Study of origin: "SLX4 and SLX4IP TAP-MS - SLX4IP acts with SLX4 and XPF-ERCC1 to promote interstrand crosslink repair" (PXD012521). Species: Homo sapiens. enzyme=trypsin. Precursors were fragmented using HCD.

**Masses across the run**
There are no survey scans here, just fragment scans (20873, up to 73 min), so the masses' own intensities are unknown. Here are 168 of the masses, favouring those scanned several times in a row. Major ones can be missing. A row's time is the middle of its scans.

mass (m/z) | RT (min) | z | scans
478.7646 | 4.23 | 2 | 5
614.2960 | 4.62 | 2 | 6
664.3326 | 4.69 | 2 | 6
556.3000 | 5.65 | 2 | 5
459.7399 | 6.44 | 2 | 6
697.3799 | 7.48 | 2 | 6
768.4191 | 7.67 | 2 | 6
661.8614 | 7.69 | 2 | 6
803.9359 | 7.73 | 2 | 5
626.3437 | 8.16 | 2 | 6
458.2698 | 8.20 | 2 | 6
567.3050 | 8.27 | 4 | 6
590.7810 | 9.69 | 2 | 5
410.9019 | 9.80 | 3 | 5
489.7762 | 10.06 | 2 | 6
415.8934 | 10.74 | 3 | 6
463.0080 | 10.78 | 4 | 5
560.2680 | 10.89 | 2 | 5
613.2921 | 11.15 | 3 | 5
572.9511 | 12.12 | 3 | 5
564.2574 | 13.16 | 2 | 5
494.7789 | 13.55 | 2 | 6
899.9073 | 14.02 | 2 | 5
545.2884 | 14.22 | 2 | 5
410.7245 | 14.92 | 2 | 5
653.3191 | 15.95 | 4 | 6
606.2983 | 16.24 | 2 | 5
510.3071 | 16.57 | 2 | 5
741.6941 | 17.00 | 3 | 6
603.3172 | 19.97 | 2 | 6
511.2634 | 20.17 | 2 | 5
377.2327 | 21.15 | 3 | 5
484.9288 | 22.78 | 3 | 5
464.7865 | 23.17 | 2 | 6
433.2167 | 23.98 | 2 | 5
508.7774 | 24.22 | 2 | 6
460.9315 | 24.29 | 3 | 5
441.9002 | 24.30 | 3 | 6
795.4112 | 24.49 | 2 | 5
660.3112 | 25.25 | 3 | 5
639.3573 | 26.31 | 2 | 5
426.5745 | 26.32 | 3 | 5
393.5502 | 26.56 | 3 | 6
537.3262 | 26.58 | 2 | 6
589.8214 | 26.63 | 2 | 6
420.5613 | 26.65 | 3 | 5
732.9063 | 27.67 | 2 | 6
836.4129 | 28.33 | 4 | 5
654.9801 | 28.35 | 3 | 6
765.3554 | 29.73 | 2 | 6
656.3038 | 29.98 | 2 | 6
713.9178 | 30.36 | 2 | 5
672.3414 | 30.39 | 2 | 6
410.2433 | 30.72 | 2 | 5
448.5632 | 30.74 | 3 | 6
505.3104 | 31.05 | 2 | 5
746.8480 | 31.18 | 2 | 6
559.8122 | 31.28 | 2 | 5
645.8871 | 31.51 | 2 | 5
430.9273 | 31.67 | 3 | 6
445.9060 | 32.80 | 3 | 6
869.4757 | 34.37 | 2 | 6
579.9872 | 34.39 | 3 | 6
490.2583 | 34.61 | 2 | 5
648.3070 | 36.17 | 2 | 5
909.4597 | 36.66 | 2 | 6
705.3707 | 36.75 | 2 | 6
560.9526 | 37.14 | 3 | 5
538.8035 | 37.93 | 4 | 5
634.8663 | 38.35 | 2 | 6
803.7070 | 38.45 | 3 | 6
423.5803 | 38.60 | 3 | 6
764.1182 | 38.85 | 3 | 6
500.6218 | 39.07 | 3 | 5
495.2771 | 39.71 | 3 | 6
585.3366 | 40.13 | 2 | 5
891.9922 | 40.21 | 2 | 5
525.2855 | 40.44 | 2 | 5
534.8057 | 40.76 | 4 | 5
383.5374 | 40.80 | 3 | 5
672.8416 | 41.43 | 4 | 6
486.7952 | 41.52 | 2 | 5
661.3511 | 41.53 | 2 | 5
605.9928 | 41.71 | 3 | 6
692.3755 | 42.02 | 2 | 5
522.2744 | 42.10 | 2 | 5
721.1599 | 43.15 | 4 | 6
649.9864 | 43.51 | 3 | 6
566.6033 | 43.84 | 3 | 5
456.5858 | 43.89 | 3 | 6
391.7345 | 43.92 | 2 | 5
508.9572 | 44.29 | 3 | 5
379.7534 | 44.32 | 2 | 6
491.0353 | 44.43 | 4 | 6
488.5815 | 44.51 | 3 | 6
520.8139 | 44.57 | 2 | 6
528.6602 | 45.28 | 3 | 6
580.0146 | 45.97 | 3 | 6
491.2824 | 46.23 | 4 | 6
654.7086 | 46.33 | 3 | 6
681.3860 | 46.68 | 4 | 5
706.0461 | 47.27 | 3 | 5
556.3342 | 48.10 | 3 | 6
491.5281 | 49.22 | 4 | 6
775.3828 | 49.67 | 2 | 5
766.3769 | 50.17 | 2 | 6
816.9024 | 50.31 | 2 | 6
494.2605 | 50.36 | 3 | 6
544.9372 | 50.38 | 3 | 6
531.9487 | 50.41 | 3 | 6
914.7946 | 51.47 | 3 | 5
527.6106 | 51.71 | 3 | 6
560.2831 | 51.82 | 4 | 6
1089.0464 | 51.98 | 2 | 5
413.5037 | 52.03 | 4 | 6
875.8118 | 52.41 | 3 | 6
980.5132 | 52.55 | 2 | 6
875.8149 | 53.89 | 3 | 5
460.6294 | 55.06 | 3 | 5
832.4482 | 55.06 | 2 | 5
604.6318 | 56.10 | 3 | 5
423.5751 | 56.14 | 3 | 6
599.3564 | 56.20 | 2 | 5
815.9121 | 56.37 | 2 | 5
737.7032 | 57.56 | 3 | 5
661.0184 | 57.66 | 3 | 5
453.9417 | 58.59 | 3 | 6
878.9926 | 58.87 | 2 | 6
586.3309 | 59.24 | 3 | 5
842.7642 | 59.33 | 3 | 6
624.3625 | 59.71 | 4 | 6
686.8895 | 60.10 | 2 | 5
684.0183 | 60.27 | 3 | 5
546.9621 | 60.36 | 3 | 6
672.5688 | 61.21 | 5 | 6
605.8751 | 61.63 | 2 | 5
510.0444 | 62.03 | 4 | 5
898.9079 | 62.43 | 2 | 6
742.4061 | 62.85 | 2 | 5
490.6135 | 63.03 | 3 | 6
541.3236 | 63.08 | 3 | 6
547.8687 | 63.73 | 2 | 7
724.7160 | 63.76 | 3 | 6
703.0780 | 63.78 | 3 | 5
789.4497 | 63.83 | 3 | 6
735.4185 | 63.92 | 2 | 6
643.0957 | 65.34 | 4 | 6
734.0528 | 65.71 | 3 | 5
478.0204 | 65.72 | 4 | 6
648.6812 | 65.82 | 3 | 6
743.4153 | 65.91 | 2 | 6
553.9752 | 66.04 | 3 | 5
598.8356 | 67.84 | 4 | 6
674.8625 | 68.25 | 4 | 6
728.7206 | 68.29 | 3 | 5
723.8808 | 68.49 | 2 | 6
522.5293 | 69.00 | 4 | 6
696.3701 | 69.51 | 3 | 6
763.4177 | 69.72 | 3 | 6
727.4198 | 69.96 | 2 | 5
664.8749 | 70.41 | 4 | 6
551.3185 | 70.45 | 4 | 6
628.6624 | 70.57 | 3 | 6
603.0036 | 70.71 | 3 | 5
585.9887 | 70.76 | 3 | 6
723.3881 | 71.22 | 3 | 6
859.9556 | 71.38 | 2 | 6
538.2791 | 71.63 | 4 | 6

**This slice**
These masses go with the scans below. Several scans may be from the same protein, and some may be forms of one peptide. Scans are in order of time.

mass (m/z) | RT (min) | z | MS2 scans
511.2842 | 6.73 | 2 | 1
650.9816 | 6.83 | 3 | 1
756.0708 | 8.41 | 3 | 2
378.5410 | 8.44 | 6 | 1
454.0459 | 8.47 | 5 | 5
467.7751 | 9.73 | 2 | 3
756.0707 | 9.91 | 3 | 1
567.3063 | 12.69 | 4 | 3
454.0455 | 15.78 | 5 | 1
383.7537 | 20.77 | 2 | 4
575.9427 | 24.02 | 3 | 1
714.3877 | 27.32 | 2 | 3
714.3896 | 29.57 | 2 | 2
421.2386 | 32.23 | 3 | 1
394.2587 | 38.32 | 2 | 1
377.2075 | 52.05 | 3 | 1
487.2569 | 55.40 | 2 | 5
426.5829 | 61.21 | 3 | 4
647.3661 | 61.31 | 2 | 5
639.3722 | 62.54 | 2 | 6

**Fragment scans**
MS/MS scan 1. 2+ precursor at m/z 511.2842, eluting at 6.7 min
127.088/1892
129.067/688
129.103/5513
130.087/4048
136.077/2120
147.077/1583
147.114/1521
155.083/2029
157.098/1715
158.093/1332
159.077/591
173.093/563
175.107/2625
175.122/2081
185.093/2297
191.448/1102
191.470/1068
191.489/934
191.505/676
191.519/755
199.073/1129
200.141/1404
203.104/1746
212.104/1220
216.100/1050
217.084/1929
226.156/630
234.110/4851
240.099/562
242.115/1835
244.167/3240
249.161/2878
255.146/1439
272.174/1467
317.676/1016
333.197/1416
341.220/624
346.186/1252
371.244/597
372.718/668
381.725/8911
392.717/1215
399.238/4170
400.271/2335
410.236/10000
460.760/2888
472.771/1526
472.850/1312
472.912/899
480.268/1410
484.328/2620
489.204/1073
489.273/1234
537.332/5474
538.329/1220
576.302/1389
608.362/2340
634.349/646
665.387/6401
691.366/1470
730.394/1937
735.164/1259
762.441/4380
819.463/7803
Assigned peaks: 127.088: int GP-CO, 129.067: int GA, 129.103: y1-H2O, 130.087: y1-NH3, 147.114: y1, 155.083: int GP, 159.077: int TG, 175.107: a2, 185.093: b2-H2O, 203.104: b2, 212.104: int GPG, 226.156: y2-H2O, 242.115: b3-H2O, 244.167: y2, 333.197: y6²⁺, 381.725: y7²⁺, 400.271: y3, 410.236: y8²⁺, 460.760: y9²⁺, 537.332: y4, 608.362: y5, 665.387: y6, 762.441: y7, 819.463: y8
Plausible peptides:
- TTGPGAHRPK, 99%
Source protein: Structure-specific endonuclease subunit SLX4 (SLX4, Q8IY92)

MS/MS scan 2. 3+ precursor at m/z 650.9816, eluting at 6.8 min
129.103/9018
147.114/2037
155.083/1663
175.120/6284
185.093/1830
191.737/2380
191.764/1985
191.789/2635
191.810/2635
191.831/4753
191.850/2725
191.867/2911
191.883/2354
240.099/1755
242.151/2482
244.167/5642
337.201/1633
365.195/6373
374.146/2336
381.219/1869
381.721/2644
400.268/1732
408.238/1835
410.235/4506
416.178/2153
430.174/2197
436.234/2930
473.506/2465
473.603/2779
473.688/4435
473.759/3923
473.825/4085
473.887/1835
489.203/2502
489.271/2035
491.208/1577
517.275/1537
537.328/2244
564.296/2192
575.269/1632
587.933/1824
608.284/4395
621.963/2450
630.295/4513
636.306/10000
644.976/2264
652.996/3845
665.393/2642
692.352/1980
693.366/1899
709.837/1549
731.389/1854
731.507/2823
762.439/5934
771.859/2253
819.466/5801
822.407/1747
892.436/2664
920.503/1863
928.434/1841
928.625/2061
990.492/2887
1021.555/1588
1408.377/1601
Compared with scan 1, this peptide measures about 929.37 Da heavier. Shared peaks include scan 1's y2, y3, y4, y6, y7, y7²⁺, y8 and y8²⁺.
Assigned peaks: 129.103: y1-H2O, 147.114: y1, 244.167: y2, 337.201: a4, 365.195: b4, 381.721: y7²⁺, 400.268: y3, 408.238: a5, 410.235: y8²⁺, 430.174: b8²⁺, 436.234: b5, 537.328: y4, 564.296: b6, 575.269: y16³⁺, 630.295: y12²⁺, 644.976: precursor-H2O³⁺, 665.393: y6, 692.352: b7, 762.439: y7, 819.466: y8, 920.503: y9, 1021.555: y10
Plausible peptides:
- AGVHAQQEATTGPGAHRPK with a calcium ion in place of two protons (+37.947 Da) (unlocalised), 90%
Source protein: Structure-specific endonuclease subunit SLX4 (SLX4, Q8IY92)

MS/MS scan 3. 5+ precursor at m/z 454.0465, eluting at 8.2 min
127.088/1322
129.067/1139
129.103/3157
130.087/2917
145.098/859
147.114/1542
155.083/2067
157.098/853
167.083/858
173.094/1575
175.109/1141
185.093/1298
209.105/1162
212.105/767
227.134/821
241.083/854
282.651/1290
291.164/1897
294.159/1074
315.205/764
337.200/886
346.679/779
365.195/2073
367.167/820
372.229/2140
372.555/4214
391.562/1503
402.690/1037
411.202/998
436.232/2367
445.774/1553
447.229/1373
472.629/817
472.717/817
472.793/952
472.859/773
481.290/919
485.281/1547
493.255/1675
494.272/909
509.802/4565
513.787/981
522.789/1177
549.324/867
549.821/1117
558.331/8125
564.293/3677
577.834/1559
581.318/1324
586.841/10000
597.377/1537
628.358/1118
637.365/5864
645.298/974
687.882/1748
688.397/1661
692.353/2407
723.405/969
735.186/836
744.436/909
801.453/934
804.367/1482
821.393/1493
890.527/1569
Compared with scan 2, this peptide measures about 315.27 Da heavier. Recurring here: scan 2's b4, b5, b6, b7 and y1.
Assigned peaks: 127.088: int GP-CO, 129.067: b2, 129.103: y1-H2O, 130.087: y1-NH3, 145.098: int AT-CO, 147.114: y1, 155.083: int GP, 157.098: int GV, 173.094: int AT, 209.105: int HA, 212.105: int GPG, 282.651: b6²⁺, 294.159: int GVH, 315.205: y3, 337.200: a4, 346.679: b7²⁺, 365.195: b4, 372.229: y4, 372.555: y11³⁺, 391.562: y12³⁺, 402.690: b8-NH3²⁺, 411.202: b8²⁺, 436.232: b5, 445.774: y8²⁺, 481.290: y9²⁺, 509.802: y10²⁺, 549.821: y11-NH3²⁺, 558.331: y11²⁺, 564.293: b6, 586.841: y12²⁺, 597.377: y6, 628.358: y13-H2O²⁺, 637.365: y13²⁺, 687.882: y14²⁺, 692.353: b7, 723.405: y15²⁺, 804.367: b8-NH3, 821.393: b8, 890.527: y8
Plausible peptides:
- AGVHAQQEATTGPGAHRPKGPAK, 99%
Source protein: Structure-specific endonuclease subunit SLX4 (SLX4, Q8IY92)

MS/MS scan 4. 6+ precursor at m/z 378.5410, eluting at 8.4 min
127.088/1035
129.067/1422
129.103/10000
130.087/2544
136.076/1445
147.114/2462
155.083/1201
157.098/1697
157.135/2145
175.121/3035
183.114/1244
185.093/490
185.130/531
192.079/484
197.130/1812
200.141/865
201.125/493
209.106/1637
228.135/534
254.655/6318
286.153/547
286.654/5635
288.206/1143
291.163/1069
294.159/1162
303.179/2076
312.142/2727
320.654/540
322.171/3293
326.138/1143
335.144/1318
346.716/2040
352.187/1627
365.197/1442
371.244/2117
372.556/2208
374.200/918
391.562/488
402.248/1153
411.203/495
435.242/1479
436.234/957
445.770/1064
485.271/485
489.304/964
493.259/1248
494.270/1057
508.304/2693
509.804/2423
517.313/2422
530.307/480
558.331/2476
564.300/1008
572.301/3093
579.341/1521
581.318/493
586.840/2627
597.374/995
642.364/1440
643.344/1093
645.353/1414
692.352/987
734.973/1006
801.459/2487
Same neutral mass as scan 3, in a different charge state and at about the same time. Shared peaks include scan 3's y1, y6, y8²⁺, y10²⁺, y11²⁺, y11³⁺, y12²⁺ and y12³⁺.
Assigned peaks: 129.067: b2, 129.103: y1-H2O, 130.087: y1-NH3, 147.114: y1, 200.141: a3, 201.125: y2-NH3, 228.135: b3, 294.159: int GVH, 365.197: b4, 372.556: y11³⁺, 391.562: y12³⁺, 411.203: b8²⁺, 436.234: b5, 445.770: y8²⁺, 509.804: y10²⁺, 558.331: y11²⁺, 564.300: b6, 586.840: y12²⁺, 597.374: y6, 692.352: b7
Plausible peptides:
- AGVHAQQEATTGPGAHRPKGPAK, 99%
Source protein: Structure-specific endonuclease subunit SLX4 (SLX4, Q8IY92)

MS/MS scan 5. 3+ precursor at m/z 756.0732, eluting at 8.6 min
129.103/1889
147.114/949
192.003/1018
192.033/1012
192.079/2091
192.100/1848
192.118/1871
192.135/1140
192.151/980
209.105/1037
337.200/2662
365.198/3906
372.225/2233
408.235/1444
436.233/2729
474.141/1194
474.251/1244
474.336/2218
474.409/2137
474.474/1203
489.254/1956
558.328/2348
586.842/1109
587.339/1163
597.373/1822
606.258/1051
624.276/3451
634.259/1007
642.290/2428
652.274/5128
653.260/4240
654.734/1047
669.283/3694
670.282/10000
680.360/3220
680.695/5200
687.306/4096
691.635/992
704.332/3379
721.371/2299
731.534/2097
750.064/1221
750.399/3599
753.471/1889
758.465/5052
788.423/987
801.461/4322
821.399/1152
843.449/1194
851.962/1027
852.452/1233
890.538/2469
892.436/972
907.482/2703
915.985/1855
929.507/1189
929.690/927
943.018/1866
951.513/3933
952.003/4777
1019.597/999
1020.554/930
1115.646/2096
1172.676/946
The same neutral mass as scan 3, in a different charge state and at about the same time. Recurring here: scan 3's b5, b8, y1, y4, y6, y8, y11²⁺ and y12²⁺.
Assigned peaks: 129.103: y1-H2O, 147.114: y1, 337.200: a4, 365.198: b4, 372.225: y4, 436.233: b5, 558.328: y11²⁺, 586.842: y12²⁺, 587.339: y12²⁺ 13C, 597.373: y6, 680.360: y20³⁺, 680.695: y20³⁺ 13C, 750.064: precursor-H2O³⁺, 750.399: precursor-NH3³⁺, 753.471: y7, 821.399: b8, 843.449: y17-NH3²⁺, 851.962: y17²⁺, 890.538: y8, 892.436: b9, 907.482: y18-NH3²⁺, 915.985: y18²⁺, 951.513: y19²⁺, 1115.646: y11, 1172.676: y12
Plausible peptides:
- AGVHAQQEATTGPGAHRPKGPAK, 99%
Source protein: Structure-specific endonuclease subunit SLX4 (SLX4, Q8IY92)

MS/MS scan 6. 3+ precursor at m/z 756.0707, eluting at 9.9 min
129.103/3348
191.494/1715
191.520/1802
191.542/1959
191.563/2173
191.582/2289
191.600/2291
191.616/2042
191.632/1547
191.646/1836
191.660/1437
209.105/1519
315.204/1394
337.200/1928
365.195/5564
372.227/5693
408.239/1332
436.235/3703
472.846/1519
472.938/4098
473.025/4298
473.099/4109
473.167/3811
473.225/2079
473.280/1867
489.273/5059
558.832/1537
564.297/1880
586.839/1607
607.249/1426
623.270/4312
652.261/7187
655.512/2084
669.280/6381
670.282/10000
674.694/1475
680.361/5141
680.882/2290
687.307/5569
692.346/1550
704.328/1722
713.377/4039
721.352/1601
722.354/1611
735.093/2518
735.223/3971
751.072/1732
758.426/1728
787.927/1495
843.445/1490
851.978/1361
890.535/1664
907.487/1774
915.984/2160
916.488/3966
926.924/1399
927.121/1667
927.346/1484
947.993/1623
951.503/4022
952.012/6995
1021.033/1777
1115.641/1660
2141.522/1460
The same neutral mass as scan 3, in a different charge state, but 2 min later. Shared peaks include that scan's b4, b5, b6, b7, y3, y4, y8 and y12²⁺.
Assigned peaks: 129.103: y1-H2O, 315.204: y3, 337.200: a4, 365.195: b4, 372.227: y4, 408.239: a5, 436.235: b5, 564.297: b6, 586.839: y12²⁺, 680.361: y20³⁺, 692.346: b7, 713.377: y21³⁺, 787.927: y16²⁺, 843.445: y17-NH3²⁺, 890.535: y8, 915.984: y18²⁺, 916.488: y18²⁺ 13C, 947.993: b19²⁺, 951.503: y19²⁺, 952.012: y19²⁺ 13C, 1115.641: y11
Plausible peptides:
- AGVHAQQEATTGPGAHRPKGPAK, 90%
Source protein: Structure-specific endonuclease subunit SLX4 (SLX4, Q8IY92)

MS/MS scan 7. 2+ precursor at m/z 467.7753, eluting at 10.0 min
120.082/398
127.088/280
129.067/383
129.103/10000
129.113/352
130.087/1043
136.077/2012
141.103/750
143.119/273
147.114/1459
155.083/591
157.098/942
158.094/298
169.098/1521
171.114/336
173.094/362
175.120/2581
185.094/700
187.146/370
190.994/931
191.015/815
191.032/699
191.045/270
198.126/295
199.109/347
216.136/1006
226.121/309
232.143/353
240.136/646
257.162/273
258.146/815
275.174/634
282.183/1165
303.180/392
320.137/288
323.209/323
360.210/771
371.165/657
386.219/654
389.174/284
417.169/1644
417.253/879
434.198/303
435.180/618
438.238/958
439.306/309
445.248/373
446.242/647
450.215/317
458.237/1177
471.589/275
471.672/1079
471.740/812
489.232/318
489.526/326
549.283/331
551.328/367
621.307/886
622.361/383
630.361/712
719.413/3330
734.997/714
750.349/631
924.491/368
Assigned peaks: 129.103: y1-H2O, 130.087: y1-NH3, 136.077: imm(Y), 147.114: y1, 198.126: b2-H2O, 199.109: b2-NH3, 216.136: b2, 257.162: y2-H2O, 258.146: y2-NH3, 275.174: y2, 282.183: int PAL, 360.210: y6²⁺, 438.238: y3, 445.248: int PALY, 551.328: y4, 622.361: y5, 719.413: y6
Plausible peptides:
- SKPALYQK, 99%
Source protein: Structure-specific endonuclease subunit SLX4 (SLX4, Q8IY92)

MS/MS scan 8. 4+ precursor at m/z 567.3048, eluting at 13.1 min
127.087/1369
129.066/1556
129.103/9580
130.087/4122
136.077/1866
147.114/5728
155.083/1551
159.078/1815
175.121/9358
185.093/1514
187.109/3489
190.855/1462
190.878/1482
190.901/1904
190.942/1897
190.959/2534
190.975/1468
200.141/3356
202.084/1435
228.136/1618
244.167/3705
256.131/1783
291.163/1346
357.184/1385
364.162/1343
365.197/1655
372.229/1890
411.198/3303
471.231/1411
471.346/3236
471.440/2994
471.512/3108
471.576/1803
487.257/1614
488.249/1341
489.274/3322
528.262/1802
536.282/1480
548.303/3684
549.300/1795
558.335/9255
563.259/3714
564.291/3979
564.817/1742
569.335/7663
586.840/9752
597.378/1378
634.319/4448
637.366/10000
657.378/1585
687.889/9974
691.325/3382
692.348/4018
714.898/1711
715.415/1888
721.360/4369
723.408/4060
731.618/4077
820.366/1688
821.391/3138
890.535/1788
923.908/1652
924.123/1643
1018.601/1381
Same neutral mass as scan 6, at another charge, but 3 min later. Shared peaks include that scan's b4, b6, b7, y4, y8 and y12²⁺.
Assigned peaks: 127.087: int GP-CO, 129.066: b2, 129.103: y1-H2O, 130.087: y1-NH3, 147.114: y1, 155.083: int GP, 159.078: int TG, 200.141: a3, 228.136: b3, 256.131: int TGP, 365.197: b4, 372.229: y4, 411.198: b8²⁺, 558.335: y11²⁺, 564.291: b6, 586.840: y12²⁺, 597.378: y6, 637.366: y13²⁺, 687.889: y14²⁺, 692.348: b7, 714.898: y15-NH3²⁺, 723.408: y15²⁺, 821.391: b8, 890.535: y8, 1018.601: y10
Plausible peptides:
- AGVHAQQEATTGPGAHRPKGPAK, 99%
Source protein: Structure-specific endonuclease subunit SLX4 (SLX4, Q8IY92)

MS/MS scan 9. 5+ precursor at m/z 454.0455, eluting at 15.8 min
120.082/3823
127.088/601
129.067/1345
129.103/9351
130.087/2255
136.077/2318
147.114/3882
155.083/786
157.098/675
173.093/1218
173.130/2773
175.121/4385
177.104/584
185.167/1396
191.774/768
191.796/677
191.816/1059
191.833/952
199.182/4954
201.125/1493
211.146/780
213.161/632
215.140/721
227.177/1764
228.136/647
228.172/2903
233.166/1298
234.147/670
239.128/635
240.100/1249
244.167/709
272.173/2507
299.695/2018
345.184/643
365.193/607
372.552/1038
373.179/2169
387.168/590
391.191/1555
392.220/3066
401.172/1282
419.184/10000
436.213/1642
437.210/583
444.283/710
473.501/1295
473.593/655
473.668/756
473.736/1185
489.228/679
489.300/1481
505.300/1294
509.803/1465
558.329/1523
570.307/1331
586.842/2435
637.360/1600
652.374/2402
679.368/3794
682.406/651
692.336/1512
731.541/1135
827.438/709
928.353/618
The same neutral mass as scan 8, at another charge, but 3 min later. Shared peaks include that scan's b2, b3, b4, y1, y11²⁺, y12²⁺ and y13²⁺.
Assigned peaks: 129.067: b2, 129.103: y1-H2O, 130.087: y1-NH3, 147.114: y1, 201.125: y2-NH3, 228.136: b3, 365.193: b4, 372.552: y11³⁺, 509.803: y10²⁺, 558.329: y11²⁺, 586.842: y12²⁺, 637.360: y13²⁺, 679.368: y14-NH3²⁺
Plausible peptides:
- AGVHAQQEATTGPGAHRPKGPAK, 90%
Source protein: Structure-specific endonuclease subunit SLX4 (SLX4, Q8IY92)

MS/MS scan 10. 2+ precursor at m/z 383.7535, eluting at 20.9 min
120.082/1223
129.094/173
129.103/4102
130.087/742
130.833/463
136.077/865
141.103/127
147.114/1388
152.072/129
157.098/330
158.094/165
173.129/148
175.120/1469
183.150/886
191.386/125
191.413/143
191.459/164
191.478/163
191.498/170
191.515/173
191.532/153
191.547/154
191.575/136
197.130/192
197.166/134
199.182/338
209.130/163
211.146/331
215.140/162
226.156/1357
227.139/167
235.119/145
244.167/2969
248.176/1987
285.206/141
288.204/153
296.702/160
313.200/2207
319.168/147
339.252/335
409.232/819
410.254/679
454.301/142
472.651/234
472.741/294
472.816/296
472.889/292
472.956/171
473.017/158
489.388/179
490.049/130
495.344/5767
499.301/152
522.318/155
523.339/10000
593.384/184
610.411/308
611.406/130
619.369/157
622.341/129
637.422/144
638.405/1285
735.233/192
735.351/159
Assigned peaks: 129.103: a2, 130.087: y1-NH3, 147.114: y1, 157.098: b2, 183.150: int PL-CO, 211.146: int PL, 226.156: y2-H2O, 227.139: y2-NH3, 244.167: y2, 285.206: a3, 313.200: b3, 410.254: b4, 454.301: y4, 495.344: a5, 523.339: b5, 593.384: y5-NH3, 610.411: y5
Plausible peptides:
- GVRPLPK, 95%
Source protein: Structure-specific endonuclease subunit SLX4 (SLX4, Q8IY92)

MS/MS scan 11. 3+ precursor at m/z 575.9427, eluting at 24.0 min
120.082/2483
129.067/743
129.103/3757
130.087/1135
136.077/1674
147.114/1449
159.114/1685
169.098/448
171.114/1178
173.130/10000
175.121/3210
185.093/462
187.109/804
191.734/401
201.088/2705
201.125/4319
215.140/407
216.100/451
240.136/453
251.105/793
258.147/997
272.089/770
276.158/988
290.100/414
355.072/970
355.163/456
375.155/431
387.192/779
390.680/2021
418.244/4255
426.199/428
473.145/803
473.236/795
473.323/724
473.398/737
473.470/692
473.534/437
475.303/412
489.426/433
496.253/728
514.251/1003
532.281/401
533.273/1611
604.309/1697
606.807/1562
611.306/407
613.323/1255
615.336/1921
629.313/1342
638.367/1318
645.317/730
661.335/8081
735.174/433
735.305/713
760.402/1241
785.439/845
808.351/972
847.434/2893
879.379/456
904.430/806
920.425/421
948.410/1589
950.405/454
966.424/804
Assigned peaks: 120.082: imm(F), 129.067: b2, 175.121: y1, 240.136: int ASV-H2O, 258.147: int ASV, 418.244: y4, 514.251: y15³⁺, 533.273: y5, 604.309: y6, 661.335: y7, 760.402: y8, 808.351: b8, 847.434: y9, 879.379: b9, 948.410: b10-H2O, 966.424: b10
Plausible peptides:
- AGGGRDM[Oxidation]FASVGADGSVR, 99%
Source protein: DDB1- and CUL4-associated factor 7 (DCAF7, P61962)

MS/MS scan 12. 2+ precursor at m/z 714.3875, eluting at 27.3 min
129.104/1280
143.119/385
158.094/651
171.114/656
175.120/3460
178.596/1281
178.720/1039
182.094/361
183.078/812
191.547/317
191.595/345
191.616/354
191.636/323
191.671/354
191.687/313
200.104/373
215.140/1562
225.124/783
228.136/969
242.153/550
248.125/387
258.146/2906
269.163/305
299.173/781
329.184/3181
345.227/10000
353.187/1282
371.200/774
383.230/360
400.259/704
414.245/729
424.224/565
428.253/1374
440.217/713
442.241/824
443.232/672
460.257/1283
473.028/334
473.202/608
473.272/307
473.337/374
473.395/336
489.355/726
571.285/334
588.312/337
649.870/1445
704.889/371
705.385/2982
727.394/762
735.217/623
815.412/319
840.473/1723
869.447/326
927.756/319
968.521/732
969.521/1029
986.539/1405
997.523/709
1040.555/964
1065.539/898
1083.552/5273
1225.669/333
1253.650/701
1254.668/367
Assigned peaks: 143.119: int GL-CO, 158.094: y1-NH3, 171.114: int GL, 175.120: y1, 200.104: int QA, 215.140: a2, 225.124: b2-H2O, 242.153: int LQ, 345.227: y3, 353.187: b3-H2O, 371.200: b3, 424.224: b4-H2O, 442.241: b4, 443.232: y4-NH3, 460.257: y4, 571.285: y5-NH3, 588.312: y5, 649.870: y11²⁺, 705.385: precursor-H2O²⁺, 727.394: y6-NH3, 840.473: b7, 968.521: b8, 969.521: y8-NH3, 986.539: y8, 1040.555: y9-NH3, 1065.539: b9-H2O, 1083.552: b9, 1225.669: a11, 1253.650: b11
Plausible peptides:
- ELQAELRQN[Deamidated]GLR, 99%
Source protein: Structure-specific endonuclease subunit SLX4 (SLX4, Q8IY92)

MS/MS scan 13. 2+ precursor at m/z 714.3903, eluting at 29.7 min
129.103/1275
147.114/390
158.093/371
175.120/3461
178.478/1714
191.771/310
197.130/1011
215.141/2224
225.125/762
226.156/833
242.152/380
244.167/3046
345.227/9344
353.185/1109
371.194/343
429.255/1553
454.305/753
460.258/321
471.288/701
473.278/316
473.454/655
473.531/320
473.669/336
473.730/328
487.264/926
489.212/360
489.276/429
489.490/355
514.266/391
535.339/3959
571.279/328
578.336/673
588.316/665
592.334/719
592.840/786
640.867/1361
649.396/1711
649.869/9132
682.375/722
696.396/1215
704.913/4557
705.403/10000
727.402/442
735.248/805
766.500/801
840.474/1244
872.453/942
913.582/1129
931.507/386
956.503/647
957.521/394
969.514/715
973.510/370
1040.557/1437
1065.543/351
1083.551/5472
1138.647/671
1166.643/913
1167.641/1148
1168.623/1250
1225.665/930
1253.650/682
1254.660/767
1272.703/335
Same precursor as scan 12, but 2 min later. Recurring here: that scan's b7, b9, b11, y1, y3, y4, y5 and y11²⁺.
Assigned peaks: 158.093: y1-NH3, 175.120: y1, 215.141: a2, 225.125: b2-H2O, 242.152: int LQ, 345.227: y3, 353.185: b3-H2O, 371.194: b3, 429.255: y7²⁺, 460.258: y4, 571.279: b5, 588.316: y5, 640.867: y11-H2O²⁺, 649.869: y11²⁺, 727.402: y6-NH3, 840.474: b7, 969.514: y8-NH3, 1040.557: y9-NH3, 1065.543: b9-H2O, 1083.551: b9, 1167.641: y10-H2O, 1168.623: y10-NH3, 1225.665: a11, 1253.650: b11, 1254.660: b11 13C
Plausible peptides:
- ELQAELRQN[Deamidated]GLR, 99%
Source protein: Structure-specific endonuclease subunit SLX4 (SLX4, Q8IY92)

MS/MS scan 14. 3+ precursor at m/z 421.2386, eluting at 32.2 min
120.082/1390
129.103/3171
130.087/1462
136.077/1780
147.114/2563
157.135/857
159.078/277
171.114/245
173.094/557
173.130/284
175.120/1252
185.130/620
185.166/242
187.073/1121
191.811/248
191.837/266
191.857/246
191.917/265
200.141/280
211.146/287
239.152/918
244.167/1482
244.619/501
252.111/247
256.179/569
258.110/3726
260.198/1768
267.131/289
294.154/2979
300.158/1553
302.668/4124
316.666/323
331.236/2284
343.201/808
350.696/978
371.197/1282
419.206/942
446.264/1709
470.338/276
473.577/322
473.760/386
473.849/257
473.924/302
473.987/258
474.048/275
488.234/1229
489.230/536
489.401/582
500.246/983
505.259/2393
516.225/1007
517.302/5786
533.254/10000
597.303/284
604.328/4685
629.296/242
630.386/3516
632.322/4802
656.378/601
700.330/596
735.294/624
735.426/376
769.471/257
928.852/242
Assigned peaks: 120.082: b2-NH3²⁺, 129.103: y1-H2O, 130.087: y1-NH3, 147.114: y1, 157.135: int LA-CO, 159.078: int AD-CO, 185.130: int LA, 187.073: int AD, 239.152: b2-NH3, 256.179: b2, 258.110: int ADA, 260.198: y2, 267.131: b4²⁺, 300.158: int LAD, 316.666: b5²⁺, 331.236: y3, 371.197: int LADA, 419.206: b3, 446.264: y4, 505.259: a4, 516.225: b4-NH3, 517.302: y5, 533.254: b4, 604.328: a5, 630.386: y6, 632.322: b5
Plausible peptides:
- VRM[Dioxidation]NVLADALK, 90%
Source protein: Small ribosomal subunit protein uS8 (RPS15A, P62244)

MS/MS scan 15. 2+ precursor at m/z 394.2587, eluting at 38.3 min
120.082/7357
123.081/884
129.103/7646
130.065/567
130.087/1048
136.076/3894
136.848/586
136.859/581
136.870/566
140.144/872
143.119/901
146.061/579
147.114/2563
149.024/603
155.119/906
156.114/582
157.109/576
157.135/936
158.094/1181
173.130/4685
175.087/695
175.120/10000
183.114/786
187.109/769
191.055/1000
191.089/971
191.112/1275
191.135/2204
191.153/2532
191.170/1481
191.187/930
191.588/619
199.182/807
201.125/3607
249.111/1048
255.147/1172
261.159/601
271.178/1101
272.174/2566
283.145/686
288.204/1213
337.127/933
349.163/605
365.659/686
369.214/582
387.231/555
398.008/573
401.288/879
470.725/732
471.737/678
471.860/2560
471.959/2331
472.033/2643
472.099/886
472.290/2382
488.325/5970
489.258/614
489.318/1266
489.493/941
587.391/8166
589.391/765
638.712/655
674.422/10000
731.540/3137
Assigned peaks: 157.109: y1-H2O, 158.094: y1-NH3, 173.130: a2, 175.120: y1, 183.114: b2-H2O, 201.125: b2, 271.178: y2-NH3, 288.204: y2, 369.214: b4-H2O, 387.231: b4, 401.288: y3, 488.325: y4, 587.391: y5, 674.422: y6
Plausible peptides:
- LSVSLLR, 99%
Source protein: Intraflagellar transport protein 172 homolog (IFT172, Q9UG01) (or a close relative)

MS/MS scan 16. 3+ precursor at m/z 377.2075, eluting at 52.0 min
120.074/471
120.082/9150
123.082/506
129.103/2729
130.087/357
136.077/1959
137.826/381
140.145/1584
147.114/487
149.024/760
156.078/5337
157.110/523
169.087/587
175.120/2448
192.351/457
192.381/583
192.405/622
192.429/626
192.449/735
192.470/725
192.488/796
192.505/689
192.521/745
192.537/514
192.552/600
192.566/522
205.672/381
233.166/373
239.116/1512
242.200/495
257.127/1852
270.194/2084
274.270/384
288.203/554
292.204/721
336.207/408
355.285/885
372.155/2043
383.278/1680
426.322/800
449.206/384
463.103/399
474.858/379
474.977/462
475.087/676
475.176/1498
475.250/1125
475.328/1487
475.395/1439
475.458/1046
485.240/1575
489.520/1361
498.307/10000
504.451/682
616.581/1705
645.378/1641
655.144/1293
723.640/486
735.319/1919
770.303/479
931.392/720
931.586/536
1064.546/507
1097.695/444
Assigned peaks: 120.082: imm(F), 156.078: y1, 239.116: y2-H2O, 242.200: a2, 257.127: y2, 270.194: b2, 355.285: a3, 372.155: y3, 383.278: b3, 485.240: y4, 498.307: b4, 645.378: b5
Plausible peptides:
- RLLDFLDTH, 99%
Source protein: Structure-specific endonuclease subunit SLX4 (SLX4, Q8IY92)

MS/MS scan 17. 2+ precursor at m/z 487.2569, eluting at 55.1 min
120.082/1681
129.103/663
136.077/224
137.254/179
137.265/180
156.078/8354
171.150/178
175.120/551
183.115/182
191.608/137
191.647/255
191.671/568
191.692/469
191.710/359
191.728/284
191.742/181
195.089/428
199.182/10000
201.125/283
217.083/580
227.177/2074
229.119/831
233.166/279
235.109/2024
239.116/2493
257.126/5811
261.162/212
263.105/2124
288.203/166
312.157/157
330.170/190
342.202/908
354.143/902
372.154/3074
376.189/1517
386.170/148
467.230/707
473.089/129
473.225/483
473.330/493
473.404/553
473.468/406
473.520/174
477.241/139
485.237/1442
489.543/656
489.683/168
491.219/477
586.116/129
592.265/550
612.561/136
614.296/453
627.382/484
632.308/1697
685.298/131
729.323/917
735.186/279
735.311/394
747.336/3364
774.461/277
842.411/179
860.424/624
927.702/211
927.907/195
Compared with scan 16, the neutral mass is about 156.10 Da lighter. Shared peaks include that scan's y1, y2, y3 and y4. Shifted by that mass: that scan's b3 to 227.177 (b2 here), b4 to 342.202 (b3 here).
Assigned peaks: 120.082: imm(F), 156.078: y1, 199.182: a2, 201.125: int LD-CO, 217.083: int DT, 227.177: b2, 229.119: int LD, 233.166: int FL-CO, 235.109: int DF-CO, 239.116: y2-H2O, 257.126: y2, 261.162: int FL, 263.105: int DF, 312.157: int LDT-H2O, 330.170: int LDT, 342.202: b3, 354.143: y3-H2O, 372.154: y3, 376.189: int LDF, 467.230: y4-H2O, 477.241: int FLDT, 485.237: y4, 491.219: int DFLD, 614.296: y5-H2O, 632.308: y5, 729.323: y6-H2O, 747.336: y6, 842.411: y7-H2O, 860.424: y7
Plausible peptides:
- LLDFLDTH, 99%
Source protein: Structure-specific endonuclease subunit SLX4 (SLX4, Q8IY92)

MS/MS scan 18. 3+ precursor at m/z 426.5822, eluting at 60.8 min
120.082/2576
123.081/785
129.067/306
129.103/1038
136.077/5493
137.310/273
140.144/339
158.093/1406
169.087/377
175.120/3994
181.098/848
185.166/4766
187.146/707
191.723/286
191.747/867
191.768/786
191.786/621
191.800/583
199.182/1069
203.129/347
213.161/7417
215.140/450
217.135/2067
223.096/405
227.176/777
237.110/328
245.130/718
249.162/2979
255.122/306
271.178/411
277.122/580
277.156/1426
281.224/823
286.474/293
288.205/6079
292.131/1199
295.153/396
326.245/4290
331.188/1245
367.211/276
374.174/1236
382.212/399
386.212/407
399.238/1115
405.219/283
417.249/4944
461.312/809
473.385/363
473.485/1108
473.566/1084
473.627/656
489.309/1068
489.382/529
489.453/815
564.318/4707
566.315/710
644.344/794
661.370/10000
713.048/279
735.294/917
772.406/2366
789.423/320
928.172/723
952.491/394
Assigned peaks: 120.082: imm(F), 136.077: imm(Y), 158.093: y1-NH3, 175.120: y1, 185.166: a2, 199.182: int LL-CO, 213.161: b2, 217.135: int PF-CO, 227.176: int LL, 245.130: int PF, 249.162: int LY-CO, 271.178: y2-NH3, 277.122: int FE, 277.156: int LY, 288.205: y2, 292.131: int YQ, 326.245: b3, 331.188: y5²⁺, 374.174: int PFE, 386.212: y6-H2O²⁺, 399.238: y3-H2O, 405.219: int LYQ, 417.249: y3, 461.312: a4, 489.309: b4, 564.318: y4, 644.344: y5-NH3, 661.370: y5, 772.406: y6-NH3, 789.423: y6, 952.491: y7
Plausible peptides:
- VLLYQPFELR, 99%
Source protein: Structure-specific endonuclease subunit SLX4 (SLX4, Q8IY92)

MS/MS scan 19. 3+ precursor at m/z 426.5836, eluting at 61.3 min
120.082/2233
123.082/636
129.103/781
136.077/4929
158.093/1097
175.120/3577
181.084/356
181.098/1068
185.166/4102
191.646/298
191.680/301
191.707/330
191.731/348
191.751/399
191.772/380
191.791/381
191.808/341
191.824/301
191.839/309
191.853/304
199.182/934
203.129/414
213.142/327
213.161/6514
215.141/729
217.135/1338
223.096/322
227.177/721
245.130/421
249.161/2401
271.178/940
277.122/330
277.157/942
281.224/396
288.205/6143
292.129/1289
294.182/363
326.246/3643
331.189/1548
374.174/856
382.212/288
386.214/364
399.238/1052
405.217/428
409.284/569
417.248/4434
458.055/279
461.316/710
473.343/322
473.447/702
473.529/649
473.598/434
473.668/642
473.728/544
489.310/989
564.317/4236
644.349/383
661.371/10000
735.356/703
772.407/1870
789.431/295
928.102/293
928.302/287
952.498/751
The same precursor as scan 18. Shared peaks include that scan's y1, y2, y3, y4, y5, y5²⁺, y6 and y7.
Assigned peaks: 120.082: imm(F), 136.077: imm(Y), 158.093: y1-NH3, 175.120: y1, 185.166: a2, 199.182: int LL-CO, 213.161: b2, 217.135: int PF-CO, 227.177: int LL, 245.130: int PF, 249.161: int LY-CO, 271.178: y2-NH3, 277.122: int FE, 277.157: int LY, 288.205: y2, 292.129: int YQ, 326.246: b3, 331.189: y5²⁺, 374.174: int PFE, 386.214: y6-H2O²⁺, 399.238: y3-H2O, 405.217: int LYQ, 417.248: y3, 461.316: a4, 489.310: b4, 564.317: y4, 644.349: y5-NH3, 661.371: y5, 772.407: y6-NH3, 789.431: y6, 952.498: y7
Plausible peptides:
- VLLYQPFELR, 99%
Source protein: Structure-specific endonuclease subunit SLX4 (SLX4, Q8IY92)

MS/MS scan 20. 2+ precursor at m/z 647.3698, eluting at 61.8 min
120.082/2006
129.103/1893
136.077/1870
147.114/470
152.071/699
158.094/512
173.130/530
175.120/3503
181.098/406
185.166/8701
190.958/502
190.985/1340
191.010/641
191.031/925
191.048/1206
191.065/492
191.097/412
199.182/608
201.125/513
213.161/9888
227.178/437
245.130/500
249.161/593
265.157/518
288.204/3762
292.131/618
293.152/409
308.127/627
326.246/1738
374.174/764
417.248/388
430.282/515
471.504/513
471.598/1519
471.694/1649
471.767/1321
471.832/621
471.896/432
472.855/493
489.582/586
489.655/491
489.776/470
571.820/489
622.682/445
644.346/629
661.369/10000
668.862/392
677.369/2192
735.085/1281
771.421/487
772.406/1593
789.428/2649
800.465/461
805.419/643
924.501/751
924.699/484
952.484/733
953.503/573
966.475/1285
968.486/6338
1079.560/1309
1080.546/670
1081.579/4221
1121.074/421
Assigned peaks: none
Plausible peptides: none found

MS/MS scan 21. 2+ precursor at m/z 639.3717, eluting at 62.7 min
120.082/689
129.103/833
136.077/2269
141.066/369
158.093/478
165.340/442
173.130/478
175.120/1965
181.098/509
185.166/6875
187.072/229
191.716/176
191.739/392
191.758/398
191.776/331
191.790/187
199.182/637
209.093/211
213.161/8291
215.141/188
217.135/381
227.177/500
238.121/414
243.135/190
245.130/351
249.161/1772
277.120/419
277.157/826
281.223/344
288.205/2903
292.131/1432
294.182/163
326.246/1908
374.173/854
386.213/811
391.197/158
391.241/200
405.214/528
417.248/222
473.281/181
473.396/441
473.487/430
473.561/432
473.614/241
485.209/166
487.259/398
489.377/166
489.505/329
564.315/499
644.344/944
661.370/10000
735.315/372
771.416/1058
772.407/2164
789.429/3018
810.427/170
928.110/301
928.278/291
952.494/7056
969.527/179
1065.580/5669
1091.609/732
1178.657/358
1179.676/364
The same neutral mass as scan 19, at another charge. The peaks in common include scan 19's b3, y1, y2, y3, y4, y5, y6 and y7.
Assigned peaks: 120.082: imm(F), 136.077: imm(Y), 158.093: y1-NH3, 175.120: y1, 185.166: a2, 199.182: int LL-CO, 213.161: b2, 215.141: int EL-CO, 217.135: int PF-CO, 227.177: int LL, 243.135: int EL, 245.130: int PF, 249.161: int LY-CO, 277.120: int FE, 277.157: int LY, 288.205: y2, 292.131: int YQ, 326.246: b3, 374.173: int PFE, 386.213: y6-H2O²⁺, 405.214: int LYQ, 417.248: y3, 487.259: int PFEL, 564.315: y4, 644.344: y5-NH3, 661.370: y5, 771.416: y6-H2O, 772.407: y6-NH3, 789.429: y6, 952.494: y7, 1065.580: y8, 1178.657: y9
Plausible peptides:
- VLLYQPFELR, 99%
Source protein: Structure-specific endonuclease subunit SLX4 (SLX4, Q8IY92)

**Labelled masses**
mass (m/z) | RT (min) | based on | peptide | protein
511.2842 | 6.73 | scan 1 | TTGPGAHRPK | SLX4
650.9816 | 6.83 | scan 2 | AGVHAQQEATTGPGAHRPK with a calcium ion in place of two protons (+37.947 Da) (unlocalised) | SLX4
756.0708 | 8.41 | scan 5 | AGVHAQQEATTGPGAHRPKGPAK | SLX4
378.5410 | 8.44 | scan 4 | AGVHAQQEATTGPGAHRPKGPAK | SLX4
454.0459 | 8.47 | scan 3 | AGVHAQQEATTGPGAHRPKGPAK | SLX4
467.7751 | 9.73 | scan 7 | SKPALYQK | SLX4
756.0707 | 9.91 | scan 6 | AGVHAQQEATTGPGAHRPKGPAK | SLX4
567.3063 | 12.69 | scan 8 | AGVHAQQEATTGPGAHRPKGPAK | SLX4
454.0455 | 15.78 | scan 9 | AGVHAQQEATTGPGAHRPKGPAK | SLX4
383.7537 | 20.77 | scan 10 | GVRPLPK | SLX4
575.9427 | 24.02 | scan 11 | AGGGRDM[Oxidation]FASVGADGSVR | DCAF7
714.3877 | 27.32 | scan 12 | ELQAELRQN[Deamidated]GLR | SLX4
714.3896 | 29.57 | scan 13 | ELQAELRQN[Deamidated]GLR | SLX4
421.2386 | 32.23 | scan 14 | VRM[Dioxidation]NVLADALK | RPS15A
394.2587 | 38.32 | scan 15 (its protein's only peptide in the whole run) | LSVSLLR | IFT172 (or a close relative) (rests on one peptide)
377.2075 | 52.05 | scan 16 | RLLDFLDTH | SLX4
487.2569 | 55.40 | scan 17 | LLDFLDTH | SLX4
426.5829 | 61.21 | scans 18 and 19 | VLLYQPFELR | SLX4
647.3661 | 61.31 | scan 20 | not assigned | -
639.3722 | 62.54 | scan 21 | VLLYQPFELR | SLX4

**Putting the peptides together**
- Scans 1, 2, 3, 4, 5, 6, 7, 8, 9, 10, 12, 13, 16, 17, 18, 19 and 21: 9 peptides of Structure-specific endonuclease subunit SLX4 (SLX4, Q8IY92). These scans cover residues 1582-1588, 1639-1661, 1762-1791 and 1796-1804 of its 1834 residues.